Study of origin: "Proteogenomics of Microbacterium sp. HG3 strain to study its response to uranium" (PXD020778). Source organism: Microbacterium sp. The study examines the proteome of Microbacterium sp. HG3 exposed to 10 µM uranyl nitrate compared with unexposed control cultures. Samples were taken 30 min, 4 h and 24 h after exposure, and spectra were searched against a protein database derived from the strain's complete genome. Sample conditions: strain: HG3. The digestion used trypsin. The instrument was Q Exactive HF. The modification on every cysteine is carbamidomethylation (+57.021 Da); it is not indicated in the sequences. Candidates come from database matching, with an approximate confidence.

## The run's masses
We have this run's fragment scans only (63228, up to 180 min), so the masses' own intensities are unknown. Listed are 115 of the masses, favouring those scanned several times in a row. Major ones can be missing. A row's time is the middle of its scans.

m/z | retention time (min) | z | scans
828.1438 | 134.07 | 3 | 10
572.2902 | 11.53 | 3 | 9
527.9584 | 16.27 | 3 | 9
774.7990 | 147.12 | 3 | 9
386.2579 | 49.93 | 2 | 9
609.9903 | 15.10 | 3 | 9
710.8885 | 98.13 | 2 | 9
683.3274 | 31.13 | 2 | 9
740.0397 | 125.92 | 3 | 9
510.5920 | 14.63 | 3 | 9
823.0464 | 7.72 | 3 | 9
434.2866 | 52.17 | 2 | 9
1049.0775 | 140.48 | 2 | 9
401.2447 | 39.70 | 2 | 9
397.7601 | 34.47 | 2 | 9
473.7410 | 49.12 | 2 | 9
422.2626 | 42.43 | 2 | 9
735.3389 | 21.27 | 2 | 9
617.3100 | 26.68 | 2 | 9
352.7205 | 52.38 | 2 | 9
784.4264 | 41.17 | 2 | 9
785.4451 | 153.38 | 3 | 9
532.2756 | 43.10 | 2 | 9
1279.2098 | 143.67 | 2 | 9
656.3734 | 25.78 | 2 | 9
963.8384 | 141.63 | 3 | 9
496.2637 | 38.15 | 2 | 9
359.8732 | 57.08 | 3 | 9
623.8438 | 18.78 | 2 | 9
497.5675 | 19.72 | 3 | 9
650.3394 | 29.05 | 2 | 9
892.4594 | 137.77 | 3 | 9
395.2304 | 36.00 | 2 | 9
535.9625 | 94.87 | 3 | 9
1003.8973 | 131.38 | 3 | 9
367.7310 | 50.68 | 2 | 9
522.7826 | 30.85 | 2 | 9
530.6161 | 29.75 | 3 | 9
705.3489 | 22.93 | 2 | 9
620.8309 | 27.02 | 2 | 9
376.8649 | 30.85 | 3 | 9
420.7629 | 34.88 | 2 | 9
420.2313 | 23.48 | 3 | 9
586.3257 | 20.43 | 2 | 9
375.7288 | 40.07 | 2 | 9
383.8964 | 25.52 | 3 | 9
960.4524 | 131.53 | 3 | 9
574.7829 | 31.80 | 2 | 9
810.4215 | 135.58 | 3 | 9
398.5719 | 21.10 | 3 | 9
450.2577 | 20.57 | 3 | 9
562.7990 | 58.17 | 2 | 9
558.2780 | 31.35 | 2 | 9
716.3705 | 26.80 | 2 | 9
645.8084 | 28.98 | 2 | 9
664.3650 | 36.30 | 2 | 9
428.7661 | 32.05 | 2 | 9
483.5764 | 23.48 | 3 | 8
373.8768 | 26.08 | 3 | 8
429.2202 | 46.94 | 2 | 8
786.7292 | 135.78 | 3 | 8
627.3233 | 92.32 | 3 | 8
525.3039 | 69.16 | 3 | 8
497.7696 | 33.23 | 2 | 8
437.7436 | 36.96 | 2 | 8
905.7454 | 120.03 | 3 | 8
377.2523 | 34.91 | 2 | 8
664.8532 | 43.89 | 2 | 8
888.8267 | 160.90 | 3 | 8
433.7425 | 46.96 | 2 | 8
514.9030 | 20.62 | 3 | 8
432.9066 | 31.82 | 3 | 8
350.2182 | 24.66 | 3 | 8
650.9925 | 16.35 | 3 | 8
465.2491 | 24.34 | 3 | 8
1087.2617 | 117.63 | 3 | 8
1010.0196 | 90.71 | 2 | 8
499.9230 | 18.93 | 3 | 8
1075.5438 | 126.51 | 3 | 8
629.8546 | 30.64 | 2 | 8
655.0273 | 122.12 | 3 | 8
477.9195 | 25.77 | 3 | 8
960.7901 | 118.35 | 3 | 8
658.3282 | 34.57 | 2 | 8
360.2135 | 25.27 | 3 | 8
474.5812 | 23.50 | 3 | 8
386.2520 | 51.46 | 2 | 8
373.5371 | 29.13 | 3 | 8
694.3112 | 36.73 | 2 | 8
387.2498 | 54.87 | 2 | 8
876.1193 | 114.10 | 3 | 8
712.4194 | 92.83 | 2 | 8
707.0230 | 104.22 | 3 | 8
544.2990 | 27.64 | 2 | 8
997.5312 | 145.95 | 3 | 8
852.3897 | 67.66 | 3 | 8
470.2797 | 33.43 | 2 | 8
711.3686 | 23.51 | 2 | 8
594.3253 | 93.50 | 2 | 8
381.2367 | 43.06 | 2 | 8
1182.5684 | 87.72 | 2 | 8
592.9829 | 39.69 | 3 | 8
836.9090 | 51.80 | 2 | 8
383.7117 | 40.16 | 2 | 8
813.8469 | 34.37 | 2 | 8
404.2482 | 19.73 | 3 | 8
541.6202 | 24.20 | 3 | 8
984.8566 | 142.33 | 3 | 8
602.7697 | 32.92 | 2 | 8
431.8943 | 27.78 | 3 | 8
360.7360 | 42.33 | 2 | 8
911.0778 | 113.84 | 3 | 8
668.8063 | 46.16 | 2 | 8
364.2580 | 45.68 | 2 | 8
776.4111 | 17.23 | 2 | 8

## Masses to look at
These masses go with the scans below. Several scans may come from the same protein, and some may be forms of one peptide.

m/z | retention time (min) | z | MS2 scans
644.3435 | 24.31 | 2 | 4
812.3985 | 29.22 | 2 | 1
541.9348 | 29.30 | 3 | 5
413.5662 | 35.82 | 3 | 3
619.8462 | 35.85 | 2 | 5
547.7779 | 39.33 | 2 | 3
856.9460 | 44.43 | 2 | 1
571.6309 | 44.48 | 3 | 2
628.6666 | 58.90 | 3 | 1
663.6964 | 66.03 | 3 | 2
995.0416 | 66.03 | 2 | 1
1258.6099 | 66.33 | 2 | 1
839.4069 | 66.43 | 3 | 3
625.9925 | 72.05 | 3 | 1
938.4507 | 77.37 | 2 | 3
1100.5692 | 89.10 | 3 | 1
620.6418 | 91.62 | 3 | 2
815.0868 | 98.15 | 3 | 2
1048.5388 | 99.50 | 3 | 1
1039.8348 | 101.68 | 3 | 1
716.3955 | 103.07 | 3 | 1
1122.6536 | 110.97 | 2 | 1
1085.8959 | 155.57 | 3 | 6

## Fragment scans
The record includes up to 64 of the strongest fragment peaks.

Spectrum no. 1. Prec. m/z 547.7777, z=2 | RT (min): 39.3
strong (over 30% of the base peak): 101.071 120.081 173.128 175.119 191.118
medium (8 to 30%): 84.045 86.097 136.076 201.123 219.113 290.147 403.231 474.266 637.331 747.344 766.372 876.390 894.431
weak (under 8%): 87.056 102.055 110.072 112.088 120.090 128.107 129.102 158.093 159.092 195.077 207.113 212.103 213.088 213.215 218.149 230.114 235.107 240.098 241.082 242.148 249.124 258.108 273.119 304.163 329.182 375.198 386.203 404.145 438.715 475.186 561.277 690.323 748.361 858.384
Annotation:
* 84.045 = immonium E-H2O
* 86.097 = immonium L/I
* 101.071 = immonium Q
* 102.055 = immonium E
* 112.088 = immonium R-NH3
* 136.076 = immonium Y
* 158.093 = y1-NH3+
* 173.128 = a2+
* 175.119 = y1+
* 201.123 = b2+
* 207.113 = internal YA-CO
* 230.114 = internal QE-CO
* 235.107 = internal YA
* 240.098 = internal QE-H2O
* 242.148 = internal LQ
* 258.108 = internal QE
* 273.119 = y2-NH3+
* 290.147 = y2+
* 329.182 = b3+
* 386.203 = y3-NH3+
* 403.231 = y3+
* 438.715 = y7-H2O++
* 474.266 = y4+
* 637.331 = y5+
* 748.361 = y6-H2O+
* 766.372 = y6+
* 894.431 = y7+
Interpretation: SLQEYALDR, 0.99
Source protein: Carbamoyl phosphate synthase large chain (carB, A0AAJ5VEA5, Microbacterium maritypicum)

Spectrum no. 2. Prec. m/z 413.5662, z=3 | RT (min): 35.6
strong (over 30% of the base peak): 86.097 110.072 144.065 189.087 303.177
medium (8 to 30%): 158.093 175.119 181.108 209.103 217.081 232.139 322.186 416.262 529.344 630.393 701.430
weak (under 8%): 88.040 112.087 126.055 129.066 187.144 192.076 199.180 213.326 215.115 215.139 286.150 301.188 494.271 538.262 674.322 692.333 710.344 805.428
Annotation:
* 86.097 = immonium L/I
* 88.040 = a1+
* 110.072 = immonium H
* 112.087 = immonium R-NH3
* 129.066 = internal AG
* 158.093 = y1-NH3+
* 175.119 = y1+
* 181.108 = internal AH-CO
* 187.144 = internal TL-CO
* 189.087 = a2+
* 209.103 = internal AH
* 215.115 = y2-NH3+
* 215.139 = internal TL
* 217.081 = b2+
* 232.139 = y2+
* 286.150 = y3-NH3+
* 303.177 = y3+
* 322.186 = internal LAH
* 416.262 = y4+
* 529.344 = y5+
* 538.262 = b5+
* 630.393 = y6+
* 692.333 = b7-H2O+
* 701.430 = y7+
* 710.344 = b7+
* 805.428 = b8-H2O+
Interpretation: DTLAHATLIAGR, 0.99
Source protein: Histidine ammonia-lyase (hutH, A0AAJ6ANP9, Microbacterium maritypicum)

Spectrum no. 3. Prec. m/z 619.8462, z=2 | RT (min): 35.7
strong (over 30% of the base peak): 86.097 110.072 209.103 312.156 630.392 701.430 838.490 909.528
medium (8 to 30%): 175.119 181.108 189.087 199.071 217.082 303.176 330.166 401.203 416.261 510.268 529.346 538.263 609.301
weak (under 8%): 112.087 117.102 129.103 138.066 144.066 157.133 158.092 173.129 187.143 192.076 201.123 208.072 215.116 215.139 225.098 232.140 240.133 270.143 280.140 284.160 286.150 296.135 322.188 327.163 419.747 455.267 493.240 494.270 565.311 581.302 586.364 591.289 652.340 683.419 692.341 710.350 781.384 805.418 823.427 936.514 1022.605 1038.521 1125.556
The same neutral mass as scan 2, at another charge and at about the same time. The peaks in common include that scan's b7+, y1+, y2+, y3+, y4+, y5+, y6+ and y7+.
Annotation:
* 86.097 = immonium L/I
* 110.072 = immonium H
* 112.087 = immonium R-NH3
* 158.092 = y1-NH3+
* 175.119 = y1+
* 181.108 = internal AH-CO
* 187.143 = internal TL-CO
* 189.087 = a2+
* 199.071 = b2-H2O+
* 209.103 = internal AH
* 215.116 = y2-NH3+
* 215.139 = internal TL
* 217.082 = b2+
* 232.140 = y2+
* 280.140 = internal AHA
* 286.150 = y3-NH3+
* 303.176 = y3+
* 312.156 = b3-H2O+
* 322.188 = internal LAH
* 330.166 = b3+
* 401.203 = b4+
* 416.261 = y4+
* 419.747 = y8++
* 455.267 = y9++
* 510.268 = a5+
* 529.346 = y5+
* 538.263 = b5+
* 581.302 = a6+
* 591.289 = b6-H2O+
* 609.301 = b6+
* 630.392 = y6+
* 683.419 = y7-H2O+
* 692.341 = b7-H2O+
* 701.430 = y7+
* 710.350 = b7+
* 805.418 = b8-H2O+
* 823.427 = b8+
* 838.490 = y8+
* 909.528 = y9+
* 936.514 = b9+
* 1022.605 = y10+
Interpretation: DTLAHATLIAGR, 0.99
Source protein: Histidine ammonia-lyase (hutH, A0AAJ6ANP9, Microbacterium maritypicum)

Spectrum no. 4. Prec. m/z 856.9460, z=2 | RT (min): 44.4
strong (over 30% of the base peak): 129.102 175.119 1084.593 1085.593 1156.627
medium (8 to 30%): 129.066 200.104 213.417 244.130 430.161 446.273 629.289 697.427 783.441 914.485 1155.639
Annotation:
* 129.066 = b2+
* 175.119 = y1+
* 200.104 = b3+
* 244.130 = internal DK
* 430.161 = b5+
* 446.273 = y4+
* 629.289 = b7+
* 783.441 = y7+
* 914.485 = y8+
* 1084.593 = y10+
* 1155.639 = y11+
Interpretation: GAADDKAGIMSHIASIR, 0.90
Source protein: Dipeptidase (MLI01_10630, A0A4Y4B359, Microbacterium maritypicum)

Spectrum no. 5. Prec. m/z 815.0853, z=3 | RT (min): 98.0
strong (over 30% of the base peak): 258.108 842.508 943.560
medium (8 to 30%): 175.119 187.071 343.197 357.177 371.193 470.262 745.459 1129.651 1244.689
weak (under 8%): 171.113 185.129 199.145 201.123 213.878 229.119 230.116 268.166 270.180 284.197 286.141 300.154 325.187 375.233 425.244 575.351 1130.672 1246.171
Annotation:
* 171.113 = internal VA
* 175.119 = y1+
* 185.129 = internal AI
* 187.071 = b2+
* 199.145 = internal VV
* 201.123 = internal VT
* 230.116 = a3+
* 258.108 = b3+
* 268.166 = internal PGL
* 270.180 = internal VVA
* 284.197 = internal AIV
* 286.141 = internal VAD
* 300.154 = internal DAI
* 343.197 = a4+
* 371.193 = b4+
* 375.233 = y3+
* 470.262 = b5+
* 575.351 = y5+
* 745.459 = y7+
* 842.508 = y8+
* 943.560 = y9+
* 1129.651 = y11+
* 1244.689 = y12+
Interpretation: ADAIVVADSGNWDSVTPGLTVSLR, 0.99
Source protein: Dipeptidase (MLI01_10630, A0A4Y4B359, Microbacterium maritypicum)

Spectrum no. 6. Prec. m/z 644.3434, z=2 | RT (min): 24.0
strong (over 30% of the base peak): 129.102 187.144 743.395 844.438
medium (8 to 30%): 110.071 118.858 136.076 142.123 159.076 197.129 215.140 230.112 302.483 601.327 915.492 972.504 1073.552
Annotation:
* 129.102 = y1-H2O+
* 159.076 = internal TG
* 187.144 = a2+
* 197.129 = b2-H2O+
* 215.140 = b2+
* 743.395 = y6+
* 844.438 = y7+
* 972.504 = y9+
* 1073.552 = y10+
Interpretation: LTTGATPELQEK, 0.90

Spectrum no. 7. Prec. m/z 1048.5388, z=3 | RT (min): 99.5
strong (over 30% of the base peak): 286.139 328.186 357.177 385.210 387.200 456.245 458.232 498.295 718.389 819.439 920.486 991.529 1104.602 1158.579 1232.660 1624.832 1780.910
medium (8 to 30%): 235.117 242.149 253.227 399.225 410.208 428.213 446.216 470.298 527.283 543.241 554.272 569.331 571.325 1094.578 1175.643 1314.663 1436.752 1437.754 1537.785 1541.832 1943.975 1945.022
Annotation:
* 235.117 = internal PH
* 242.149 = internal GLA
* 286.139 = internal IDG
* 328.186 = b3+
* 357.177 = internal DGLA
* 385.210 = b4+
* 387.200 = y3+
* 399.225 = internal IDGL
* 446.216 = internal PNPH
* 458.232 = y4+
* 470.298 = a5+
* 498.295 = b5+
* 554.272 = internal PHYGV
* 569.331 = b6+
* 571.325 = y5+
* 718.389 = y6+
* 819.439 = y7+
* 920.486 = y8+
* 991.529 = y9+
* 1104.602 = y10+
* 1175.643 = y11+
* 1232.660 = y12+
* 1314.663 = y26-H2O++
* 1436.752 = y14+
* 1437.754 = y14+ isotope
* 1537.785 = y15+
* 1624.832 = y16+
* 1780.910 = y18+
* 1943.975 = y19+
Interpretation: VIDGLAADPNPHYGVSTGFGALATTFIAPDR, 0.90
Source protein: Histidine ammonia-lyase (hutH, A0AAJ6ANP9, Microbacterium maritypicum)

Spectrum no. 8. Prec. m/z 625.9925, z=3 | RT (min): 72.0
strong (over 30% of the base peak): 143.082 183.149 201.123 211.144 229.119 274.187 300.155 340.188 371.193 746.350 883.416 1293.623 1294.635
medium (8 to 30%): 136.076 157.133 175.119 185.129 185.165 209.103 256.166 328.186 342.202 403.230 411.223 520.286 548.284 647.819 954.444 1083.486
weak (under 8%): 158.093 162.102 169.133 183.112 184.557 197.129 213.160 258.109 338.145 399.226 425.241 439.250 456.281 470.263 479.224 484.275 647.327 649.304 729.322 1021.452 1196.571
Annotation:
* 143.082 = b2+
* 157.133 = internal AI-CO
* 158.093 = y1-NH3+
* 169.133 = internal VP-CO
* 175.119 = y1+
* 183.149 = internal PL-CO
* 185.129 = internal AI
* 185.165 = internal LV-CO
* 197.129 = internal VP
* 201.123 = internal ID-CO
* 209.103 = internal AH
* 211.144 = internal PL
* 213.160 = internal LV
* 229.119 = internal ID
* 256.166 = b3+
* 274.187 = y2+
* 300.155 = internal AID
* 328.186 = internal DLV
* 338.145 = internal EAH
* 340.188 = internal PLE
* 342.202 = internal IDL
* 371.193 = b4+
* 403.230 = y3+
* 411.223 = internal PLEA
* 425.241 = internal DLVP
* 456.281 = a5+
* 484.275 = b5+
* 548.284 = internal PLEAH
* 729.322 = y6-NH3+
* 746.350 = y6+
* 883.416 = y7+
* 954.444 = y8+
* 1083.486 = y9+
* 1196.571 = y10+
* 1293.623 = y11+
* 1294.635 = y11+ isotope
Interpretation: AAIDLVPLEAHPMDEVR, 0.99

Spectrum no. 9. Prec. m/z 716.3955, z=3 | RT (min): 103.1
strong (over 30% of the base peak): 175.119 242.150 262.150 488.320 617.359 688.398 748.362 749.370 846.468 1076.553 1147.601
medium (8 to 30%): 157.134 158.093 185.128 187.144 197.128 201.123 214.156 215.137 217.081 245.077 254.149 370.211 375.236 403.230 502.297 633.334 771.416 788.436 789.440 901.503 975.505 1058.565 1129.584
Annotation:
* 158.093 = y1-NH3+
* 175.119 = y1+
* 187.144 = internal TI-CO
* 197.128 = internal TI-H2O
* 201.123 = internal LS
* 214.156 = a2+
* 215.137 = internal TI
* 242.150 = b2+
* 262.150 = y2+
* 370.211 = b3+
* 375.236 = y3+
* 488.320 = y4+
* 617.359 = y5+
* 688.398 = y6+
* 771.416 = b7-NH3+
* 788.436 = b7+
* 789.440 = y7+
* 846.468 = y8+
* 901.503 = b8+
* 975.505 = y9+
* 1058.565 = y10-H2O+
* 1076.553 = y10+
* 1129.584 = y11-H2O+
* 1147.601 = y11+
Interpretation: LQQLGFTIVATEGTAEILSR, 0.99
Source protein: Carbamoyl phosphate synthase large chain (carB, A0AAJ5VEA5, Microbacterium maritypicum)

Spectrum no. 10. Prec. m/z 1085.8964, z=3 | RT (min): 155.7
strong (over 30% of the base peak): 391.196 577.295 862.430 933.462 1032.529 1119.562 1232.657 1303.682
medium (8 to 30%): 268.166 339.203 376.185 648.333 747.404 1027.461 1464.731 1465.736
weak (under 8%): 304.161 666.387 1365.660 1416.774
Annotation:
* 268.166 = internal APV
* 304.161 = y2+
* 339.203 = internal APVA
* 376.185 = internal LDF
* 391.196 = y3+
* 577.295 = y5+
* 648.333 = y6+
* 747.404 = y7+
* 862.430 = y8+
* 933.462 = y9+
* 1027.461 = b10+
* 1032.529 = y10+
* 1119.562 = y11+
* 1232.657 = y12+
* 1303.682 = y13+
* 1365.660 = b14+
* 1416.774 = y14+
* 1464.731 = b15+
* 1465.736 = b15+ isotope
Interpretation: IESNGNFHGAPVAAVLDFLAISVADVASVSER, 0.90
Source protein: Histidine ammonia-lyase (hutH, A0AAJ6ANP9, Microbacterium maritypicum)

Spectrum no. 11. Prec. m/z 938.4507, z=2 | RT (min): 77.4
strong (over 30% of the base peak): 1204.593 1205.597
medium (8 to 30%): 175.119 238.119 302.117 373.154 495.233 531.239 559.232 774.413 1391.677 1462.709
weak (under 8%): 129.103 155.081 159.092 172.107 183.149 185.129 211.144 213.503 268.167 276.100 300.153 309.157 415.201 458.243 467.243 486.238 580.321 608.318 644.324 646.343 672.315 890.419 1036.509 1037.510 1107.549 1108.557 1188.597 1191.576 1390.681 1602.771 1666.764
Annotation:
* 159.092 = immonium W
* 175.119 = y1+
* 183.149 = a2+
* 211.144 = b2+
* 268.167 = b3+
* 276.100 = internal GM[Oxidation]A
* 302.117 = internal PGM[Oxidation]
* 373.154 = internal PGM[Oxidation]A
* 415.201 = b4+
* 458.243 = a5+
* 486.238 = b5+
* 559.232 = internal PGM[Oxidation]AW
* 608.318 = b6-CH4SO+
* 644.324 = a6+
* 646.343 = y5+
* 672.315 = b6+
* 774.413 = y6+
* 1036.509 = y8+
* 1037.510 = y8+ isotope
* 1107.549 = y9+
* 1108.557 = y9+ isotope
* 1204.593 = y10+
* 1390.681 = y11+
Interpretation: IPGM[Oxidation]AWPAFDQTQLER, 0.90
Source protein: Dipeptidase (MLI01_10630, A0A4Y4B359, Microbacterium maritypicum)

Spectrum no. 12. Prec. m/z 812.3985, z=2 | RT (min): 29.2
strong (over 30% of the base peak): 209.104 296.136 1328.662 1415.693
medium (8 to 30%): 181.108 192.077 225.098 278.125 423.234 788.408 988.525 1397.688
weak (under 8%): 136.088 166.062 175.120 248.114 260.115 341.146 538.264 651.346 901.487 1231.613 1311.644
Annotation:
* 175.120 = y1+
* 181.108 = a2+
* 209.104 = b2+
* 225.098 = internal HS
* 278.125 = b3-H2O+
* 296.136 = b3+
* 341.146 = internal PNE
* 423.234 = y3+
* 538.264 = y4+
* 651.346 = y5+
* 788.408 = y6+
* 901.487 = y7+
* 988.525 = y8+
* 1231.613 = y10+
* 1311.644 = y11-NH3+
* 1328.662 = y11+
* 1397.688 = y12-H2O+
* 1415.693 = y12+
Interpretation: AHSPNESLHLDTFR, 0.99
Source protein: Dipeptidase (MLI01_10630, A0A4Y4B359, Microbacterium maritypicum)

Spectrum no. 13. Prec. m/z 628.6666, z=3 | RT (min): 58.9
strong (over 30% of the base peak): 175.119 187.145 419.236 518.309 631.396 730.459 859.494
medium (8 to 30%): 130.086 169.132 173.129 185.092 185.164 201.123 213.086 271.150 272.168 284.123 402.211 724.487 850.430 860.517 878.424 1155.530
Annotation:
* 175.119 = y1+
* 271.150 = b2+
* 402.211 = y3-NH3+
* 419.236 = y3+
* 518.309 = y4+
* 631.396 = y5+
* 730.459 = y6+
* 850.430 = a9+
* 859.494 = y7+
* 878.424 = b9+
Interpretation: NRPHGGTSAFEVLVPFR, 0.99
Source protein: SURF1-like protein (PWF71_07415, A0AAJ6AR93, Microbacterium maritypicum)

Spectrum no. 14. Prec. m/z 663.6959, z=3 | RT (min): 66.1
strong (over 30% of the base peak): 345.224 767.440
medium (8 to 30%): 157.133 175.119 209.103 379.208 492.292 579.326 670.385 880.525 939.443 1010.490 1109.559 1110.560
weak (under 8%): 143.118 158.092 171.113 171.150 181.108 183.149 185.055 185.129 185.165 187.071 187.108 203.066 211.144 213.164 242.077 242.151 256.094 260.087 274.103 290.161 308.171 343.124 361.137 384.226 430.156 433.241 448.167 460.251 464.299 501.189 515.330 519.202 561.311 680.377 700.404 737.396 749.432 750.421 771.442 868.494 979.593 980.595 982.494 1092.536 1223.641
Annotation:
* 143.118 = internal AV-CO
* 157.133 = internal AI-CO
* 158.092 = y1-NH3+
* 171.113 = internal AV
* 175.119 = y1+
* 181.108 = a2+
* 183.149 = internal IP-CO
* 185.055 = internal SD-H2O
* 185.129 = internal AI
* 187.071 = internal DA
* 203.066 = internal SD
* 209.103 = b2+
* 211.144 = internal IP
* 242.077 = internal GSD-H2O
* 242.151 = internal AVA
* 256.094 = internal SDA-H2O
* 260.087 = internal GSD
* 274.103 = internal SDA
* 308.171 = b3+
* 345.224 = y3+
* 361.137 = internal TGSD
* 379.208 = b4+
* 384.226 = y7++
* 460.251 = y4+
* 464.299 = a5+
* 492.292 = b5+
* 561.311 = b6-H2O+
* 579.326 = b6+
* 670.385 = y6+
* 680.377 = b7+
* 737.396 = b8+
* 749.432 = y7-H2O+
* 750.421 = y7-NH3+
* 767.440 = y7+
* 880.525 = y8+
* 939.443 = b10+
* 979.593 = y9+
* 980.595 = y9+ isotope
* 982.494 = a11+
* 1010.490 = b11+
* 1109.559 = b12+
* 1110.560 = b12+ isotope
Interpretation: HAVAISTGSDAVIPPIDGLR, 0.99

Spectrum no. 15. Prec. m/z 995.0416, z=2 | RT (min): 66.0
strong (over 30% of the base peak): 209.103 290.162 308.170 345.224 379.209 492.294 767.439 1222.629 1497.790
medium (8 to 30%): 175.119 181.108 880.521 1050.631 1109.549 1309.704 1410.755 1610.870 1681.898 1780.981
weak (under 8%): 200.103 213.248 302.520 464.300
The same neutral mass as scan 14, at another charge and at about the same time. Shared peaks include scan 14's b3+, b4+, b5+, b12+, y1+, y3+, y7+ and y8+.
Annotation:
* 175.119 = y1+
* 181.108 = a2+
* 209.103 = b2+
* 290.162 = b3-H2O+
* 308.170 = b3+
* 345.224 = y3+
* 379.209 = b4+
* 464.300 = a5+
* 492.294 = b5+
* 767.439 = y7+
* 880.521 = y8+
* 1050.631 = y10+
* 1109.549 = b12+
* 1222.629 = b13+
* 1309.704 = y13+
* 1410.755 = y14+
* 1497.790 = y15+
* 1610.870 = y16+
* 1681.898 = y17+
* 1780.981 = y18+
Interpretation: HAVAISTGSDAVIPPIDGLR, 0.99

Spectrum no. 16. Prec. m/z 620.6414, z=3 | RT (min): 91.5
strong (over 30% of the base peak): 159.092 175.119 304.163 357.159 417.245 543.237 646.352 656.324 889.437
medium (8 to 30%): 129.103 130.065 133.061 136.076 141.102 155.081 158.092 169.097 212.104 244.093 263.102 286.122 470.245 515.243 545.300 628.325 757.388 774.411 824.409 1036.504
Relative to scan 11, the neutral mass is about 15.98 Da lighter. Recurring here: scan 11's y1+, y5+, y6+ and y8+. Shifted by that mass: that scan's b5+ to 470.245, b6+ to 656.324.
Annotation:
* 141.102 = internal PA-CO
* 155.081 = internal PG
* 158.092 = y1-NH3+
* 159.092 = immonium W
* 169.097 = internal PA
* 175.119 = y1+
* 244.093 = internal DQ
* 263.102 = internal FD
* 286.122 = internal PGM
* 304.163 = y2+
* 357.159 = internal PGMA
* 417.245 = y3+
* 470.245 = b5+
* 543.237 = internal PGMAW
* 545.300 = y4+
* 628.325 = a6+
* 646.352 = y5+
* 656.324 = b6+
* 757.388 = y6-NH3+
* 774.411 = y6+
* 824.409 = b8+
* 889.437 = y7+
* 1036.504 = y8+
Interpretation: IPGMAWPAFDQTQLER, 0.99
Source protein: Dipeptidase (MLI01_10630, A0A4Y4B359, Microbacterium maritypicum)

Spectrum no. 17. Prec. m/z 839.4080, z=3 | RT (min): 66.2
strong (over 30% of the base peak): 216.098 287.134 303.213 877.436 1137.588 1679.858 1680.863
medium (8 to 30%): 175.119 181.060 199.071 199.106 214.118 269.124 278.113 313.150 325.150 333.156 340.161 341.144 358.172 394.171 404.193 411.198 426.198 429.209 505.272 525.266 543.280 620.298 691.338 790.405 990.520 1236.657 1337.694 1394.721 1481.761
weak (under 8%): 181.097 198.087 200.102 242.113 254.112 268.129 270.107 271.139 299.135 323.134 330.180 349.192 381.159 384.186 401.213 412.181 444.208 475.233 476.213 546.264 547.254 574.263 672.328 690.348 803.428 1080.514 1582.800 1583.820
Annotation:
* 175.119 = y1+
* 181.097 = internal PT-H2O
* 198.087 = b2-H2O+
* 199.071 = b2-NH3+
* 199.106 = internal PT
* 200.102 = internal QA
* 214.118 = internal AAA
* 216.098 = b2+
* 269.124 = b3-H2O+
* 270.107 = b3-NH3+
* 271.139 = internal QAA
* 278.113 = internal YGG
* 287.134 = b3+
* 303.213 = y2+
* 340.161 = b4-H2O+
* 341.144 = b4-NH3+
* 358.172 = b4+
* 401.213 = y3-NH3+
* 411.198 = b5-H2O+
* 412.181 = b5-NH3+
* 429.209 = b5+
* 444.208 = internal PTSGT
* 505.272 = y4+
* 543.280 = internal PTSGTV
* 574.263 = b6-H2O+
* 620.298 = y5+
* 691.338 = y6+
* 790.405 = y7+
* 877.436 = y8+
* 990.520 = y9+
* 1137.588 = y10+
* 1236.657 = y11+
* 1337.694 = y12+
* 1394.721 = y13+
* 1481.761 = y14+
* 1582.800 = y15+
* 1679.858 = y16+
* 1680.863 = y16+ isotope
Interpretation: SQAAAYGGMPTSGTVFISVADSDKR, 0.99
Source protein: Carbamoyl phosphate synthase large chain (carB, A0AAJ5VEA5, Microbacterium maritypicum)

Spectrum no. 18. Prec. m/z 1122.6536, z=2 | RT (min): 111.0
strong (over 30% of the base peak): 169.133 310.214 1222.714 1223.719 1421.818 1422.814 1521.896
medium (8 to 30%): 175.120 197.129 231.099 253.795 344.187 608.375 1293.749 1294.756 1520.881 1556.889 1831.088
Annotation:
* 175.120 = y1+
* 231.099 = b2+
* 310.214 = internal PVL
* 344.187 = b3+
* 1222.714 = y12+
* 1223.719 = y12+ isotope
* 1293.749 = y13+
* 1294.756 = y13+ isotope
* 1421.818 = y15+
* 1520.881 = y16+
Interpretation: TELAPVLVGAAPLSPADVVAVVR, 0.90
Source protein: Histidine ammonia-lyase (hutH, A0AAJ6ANP9, Microbacterium maritypicum)

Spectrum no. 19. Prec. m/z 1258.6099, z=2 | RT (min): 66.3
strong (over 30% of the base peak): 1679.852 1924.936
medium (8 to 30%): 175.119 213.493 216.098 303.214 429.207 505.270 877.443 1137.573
The same neutral mass as scan 17, in a different charge state and at about the same time. The peaks in common include scan 17's b2+, b5+, y1+, y2+, y4+, y8+, y10+ and y16+.
Annotation:
* 175.119 = y1+
* 216.098 = b2+
* 303.214 = y2+
* 429.207 = b5+
* 505.270 = y4+
* 877.443 = y8+
* 1137.573 = y10+
* 1679.852 = y16+
* 1924.936 = y19+
Interpretation: SQAAAYGGMPTSGTVFISVADSDKR, 0.90
Source protein: Carbamoyl phosphate synthase large chain (carB, A0AAJ5VEA5, Microbacterium maritypicum)

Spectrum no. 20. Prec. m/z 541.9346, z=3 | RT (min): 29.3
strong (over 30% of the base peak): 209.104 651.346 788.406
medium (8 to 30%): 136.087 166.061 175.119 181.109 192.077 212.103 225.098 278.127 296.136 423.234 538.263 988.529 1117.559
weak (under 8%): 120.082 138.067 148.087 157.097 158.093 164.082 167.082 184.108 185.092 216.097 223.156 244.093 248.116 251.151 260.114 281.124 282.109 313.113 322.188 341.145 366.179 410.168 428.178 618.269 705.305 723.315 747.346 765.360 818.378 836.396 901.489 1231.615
Same neutral mass as scan 12, at another charge and at about the same time. Shared peaks include that scan's y1+, y3+, y4+, y5+, y6+, y7+, y8+ and y10+.
Annotation:
* 120.082 = immonium F
* 157.097 = internal SP-CO
* 158.093 = y1-NH3+
* 167.082 = internal SP-H2O
* 175.119 = y1+
* 181.109 = a2+
* 184.108 = internal PN-CO
* 185.092 = internal SP
* 209.104 = b2+
* 212.103 = internal PN
* 216.097 = internal NE-CO
* 223.156 = internal LH-CO
* 225.098 = internal HS
* 244.093 = internal NE
* 251.151 = internal LH
* 278.127 = b3-H2O+
* 296.136 = b3+
* 322.188 = y2+
* 341.145 = internal PNE
* 366.179 = internal HLD
* 423.234 = y3+
* 428.178 = internal SPNE
* 538.263 = y4+
* 618.269 = b6-H2O+
* 651.346 = y5+
* 705.305 = b7-H2O+
* 723.315 = b7+
* 788.406 = y6+
* 818.378 = b8-H2O+
* 836.396 = b8+
* 901.489 = y7+
* 988.529 = y8+
* 1117.559 = y9+
* 1231.615 = y10+
Interpretation: AHSPNESLHLDTFR, 0.99
Source protein: Dipeptidase (MLI01_10630, A0A4Y4B359, Microbacterium maritypicum)

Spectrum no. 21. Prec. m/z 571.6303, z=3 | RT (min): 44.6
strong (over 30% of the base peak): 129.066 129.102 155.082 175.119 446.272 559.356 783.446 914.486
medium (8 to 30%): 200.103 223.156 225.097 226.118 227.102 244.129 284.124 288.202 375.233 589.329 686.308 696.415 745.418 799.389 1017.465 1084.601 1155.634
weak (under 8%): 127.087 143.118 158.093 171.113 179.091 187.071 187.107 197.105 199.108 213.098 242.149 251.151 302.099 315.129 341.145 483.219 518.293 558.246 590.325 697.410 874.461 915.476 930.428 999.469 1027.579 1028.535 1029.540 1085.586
The same neutral mass as scan 4, in a different charge state and at about the same time. Recurring here: that scan's b2+, b3+, y1+, y4+, y7+, y8+, y10+ and y11+.
Annotation:
* 129.066 = b2+
* 158.093 = y1-NH3+
* 175.119 = y1+
* 187.071 = internal AD
* 197.105 = internal SH-CO
* 200.103 = b3+
* 223.156 = internal HI-CO
* 225.097 = internal SH
* 242.149 = internal AGI
* 244.129 = internal DK
* 251.151 = internal HI
* 288.202 = y2+
* 302.099 = internal ADD
* 315.129 = b4+
* 375.233 = y3+
* 446.272 = y4+
* 558.246 = b6+
* 559.356 = y5+
* 686.308 = b8+
* 696.415 = y6+
* 783.446 = y7+
* 799.389 = b9+
* 914.486 = y8+
* 930.428 = b10+
* 1017.465 = b11+
* 1027.579 = y9+
* 1084.601 = y10+
* 1155.634 = y11+
Interpretation: GAADDKAGIMSHIASIR, 0.99
Source protein: Dipeptidase (MLI01_10630, A0A4Y4B359, Microbacterium maritypicum)
Likely also present: IGPEGVATELR, charge 2, m/z 571.31; its peaks: b2+ 171.113, y4+ 518.293, y5+ 589.329, y7+ 745.418, y8+ 874.461, y10+ 1028.535

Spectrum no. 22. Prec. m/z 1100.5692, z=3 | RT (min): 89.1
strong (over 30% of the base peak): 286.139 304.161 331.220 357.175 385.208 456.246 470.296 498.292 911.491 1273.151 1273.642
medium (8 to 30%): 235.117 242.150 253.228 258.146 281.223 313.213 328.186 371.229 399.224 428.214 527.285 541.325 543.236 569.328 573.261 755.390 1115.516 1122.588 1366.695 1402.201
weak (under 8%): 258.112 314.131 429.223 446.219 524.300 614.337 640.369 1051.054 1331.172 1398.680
Compared with scan 7, this peptide measures about 156.09 Da heavier. Shared peaks include scan 7's b3+, b4+, b5+ and b6+. Shifted by that mass: scan 7's y4+ to 614.337 (y5+ here).
Annotation:
* 242.150 = internal GLA
* 286.139 = internal IDG
* 328.186 = b3+
* 331.220 = y2+
* 357.175 = internal DGLA
* 385.208 = b4+
* 399.224 = internal IDGL
* 429.223 = y3-NH3+
* 470.296 = a5+
* 498.292 = b5+
* 569.328 = b6+
* 614.337 = y5+
* 640.369 = b7+
* 755.390 = b8+
* 1273.151 = y24++
* 1273.642 = y24++ isotope
Interpretation: VIDGLAADPNPHYGVSTGFGALATTFIAPDRR, 0.90
Source protein: Histidine ammonia-lyase (hutH, A0AAJ6ANP9, Microbacterium maritypicum)

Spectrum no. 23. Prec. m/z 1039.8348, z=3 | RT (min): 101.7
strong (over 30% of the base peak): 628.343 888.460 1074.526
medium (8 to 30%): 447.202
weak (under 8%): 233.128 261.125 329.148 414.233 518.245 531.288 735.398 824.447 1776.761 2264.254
Annotation:
* 233.128 = internal PY-CO
* 261.125 = internal PY
* 329.148 = internal AEGA
* 447.202 = internal PYW
* 531.288 = y5+
* 628.343 = y6+
* 735.398 = b8-H2O+
* 824.447 = b9+
* 888.460 = y8+
* 1074.526 = y9+
Interpretation: IAEGAPTIAPYWAGPDSCSVWPYPPTGTR, 0.60

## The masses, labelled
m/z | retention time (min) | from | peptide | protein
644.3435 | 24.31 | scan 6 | LTTGATPELQEK | -
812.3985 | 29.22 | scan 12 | AHSPNESLHLDTFR | Dipeptidase (A0A4Y4B359)
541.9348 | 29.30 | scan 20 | AHSPNESLHLDTFR | Dipeptidase (A0A4Y4B359)
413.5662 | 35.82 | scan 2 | DTLAHATLIAGR | hutH
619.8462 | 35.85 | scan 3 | DTLAHATLIAGR | hutH
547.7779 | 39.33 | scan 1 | SLQEYALDR | carB
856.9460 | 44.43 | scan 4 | GAADDKAGIMSHIASIR | Dipeptidase (A0A4Y4B359)
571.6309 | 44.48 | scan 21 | GAADDKAGIMSHIASIR | Dipeptidase (A0A4Y4B359)
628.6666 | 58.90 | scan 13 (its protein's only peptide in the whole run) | NRPHGGTSAFEVLVPFR | SURF1-like protein (A0AAJ6AR93) (rests on one peptide)
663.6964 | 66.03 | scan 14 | HAVAISTGSDAVIPPIDGLR | -
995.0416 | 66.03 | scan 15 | HAVAISTGSDAVIPPIDGLR | -
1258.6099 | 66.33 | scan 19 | SQAAAYGGMPTSGTVFISVADSDKR | carB
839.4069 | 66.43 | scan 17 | SQAAAYGGMPTSGTVFISVADSDKR | carB
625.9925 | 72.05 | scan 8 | AAIDLVPLEAHPMDEVR | -
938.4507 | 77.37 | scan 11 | IPGM[Oxidation]AWPAFDQTQLER | Dipeptidase (A0A4Y4B359)
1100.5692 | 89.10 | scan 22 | VIDGLAADPNPHYGVSTGFGALATTFIAPDRR | hutH
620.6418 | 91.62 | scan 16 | IPGMAWPAFDQTQLER | Dipeptidase (A0A4Y4B359)
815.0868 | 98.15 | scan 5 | ADAIVVADSGNWDSVTPGLTVSLR | Dipeptidase (A0A4Y4B359)
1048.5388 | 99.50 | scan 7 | VIDGLAADPNPHYGVSTGFGALATTFIAPDR | hutH
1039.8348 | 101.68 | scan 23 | IAEGAPTIAPYWAGPDSCSVWPYPPTGTR (uncertain) | -
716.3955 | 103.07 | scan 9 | LQQLGFTIVATEGTAEILSR | carB
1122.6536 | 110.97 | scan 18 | TELAPVLVGAAPLSPADVVAVVR | hutH
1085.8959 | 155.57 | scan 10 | IESNGNFHGAPVAAVLDFLAISVADVASVSER | hutH

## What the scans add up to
- Scans 1, 9, 17 and 19: 3 peptides of Carbamoyl phosphate synthase large chain (carB, A0AAJ5VEA5, Microbacterium maritypicum). These scans cover residues 945-969, 978-997 and 1083-1091 of its 1095 residues.
- Scans 2, 3, 7, 10, 18 and 22: 5 peptides of Histidine ammonia-lyase (hutH, A0AAJ6ANP9, Microbacterium maritypicum). These scans cover residues 2-24, 45-76, 300-311 and 328-359 of its 513 residues.
- Scans 4, 5, 11, 12, 16, 20 and 21: 4 peptides of Dipeptidase (MLI01_10630, A0A4Y4B359, Microbacterium maritypicum). These scans cover residues 53-68, 152-168, 210-233 and 454-467 of its 485 residues.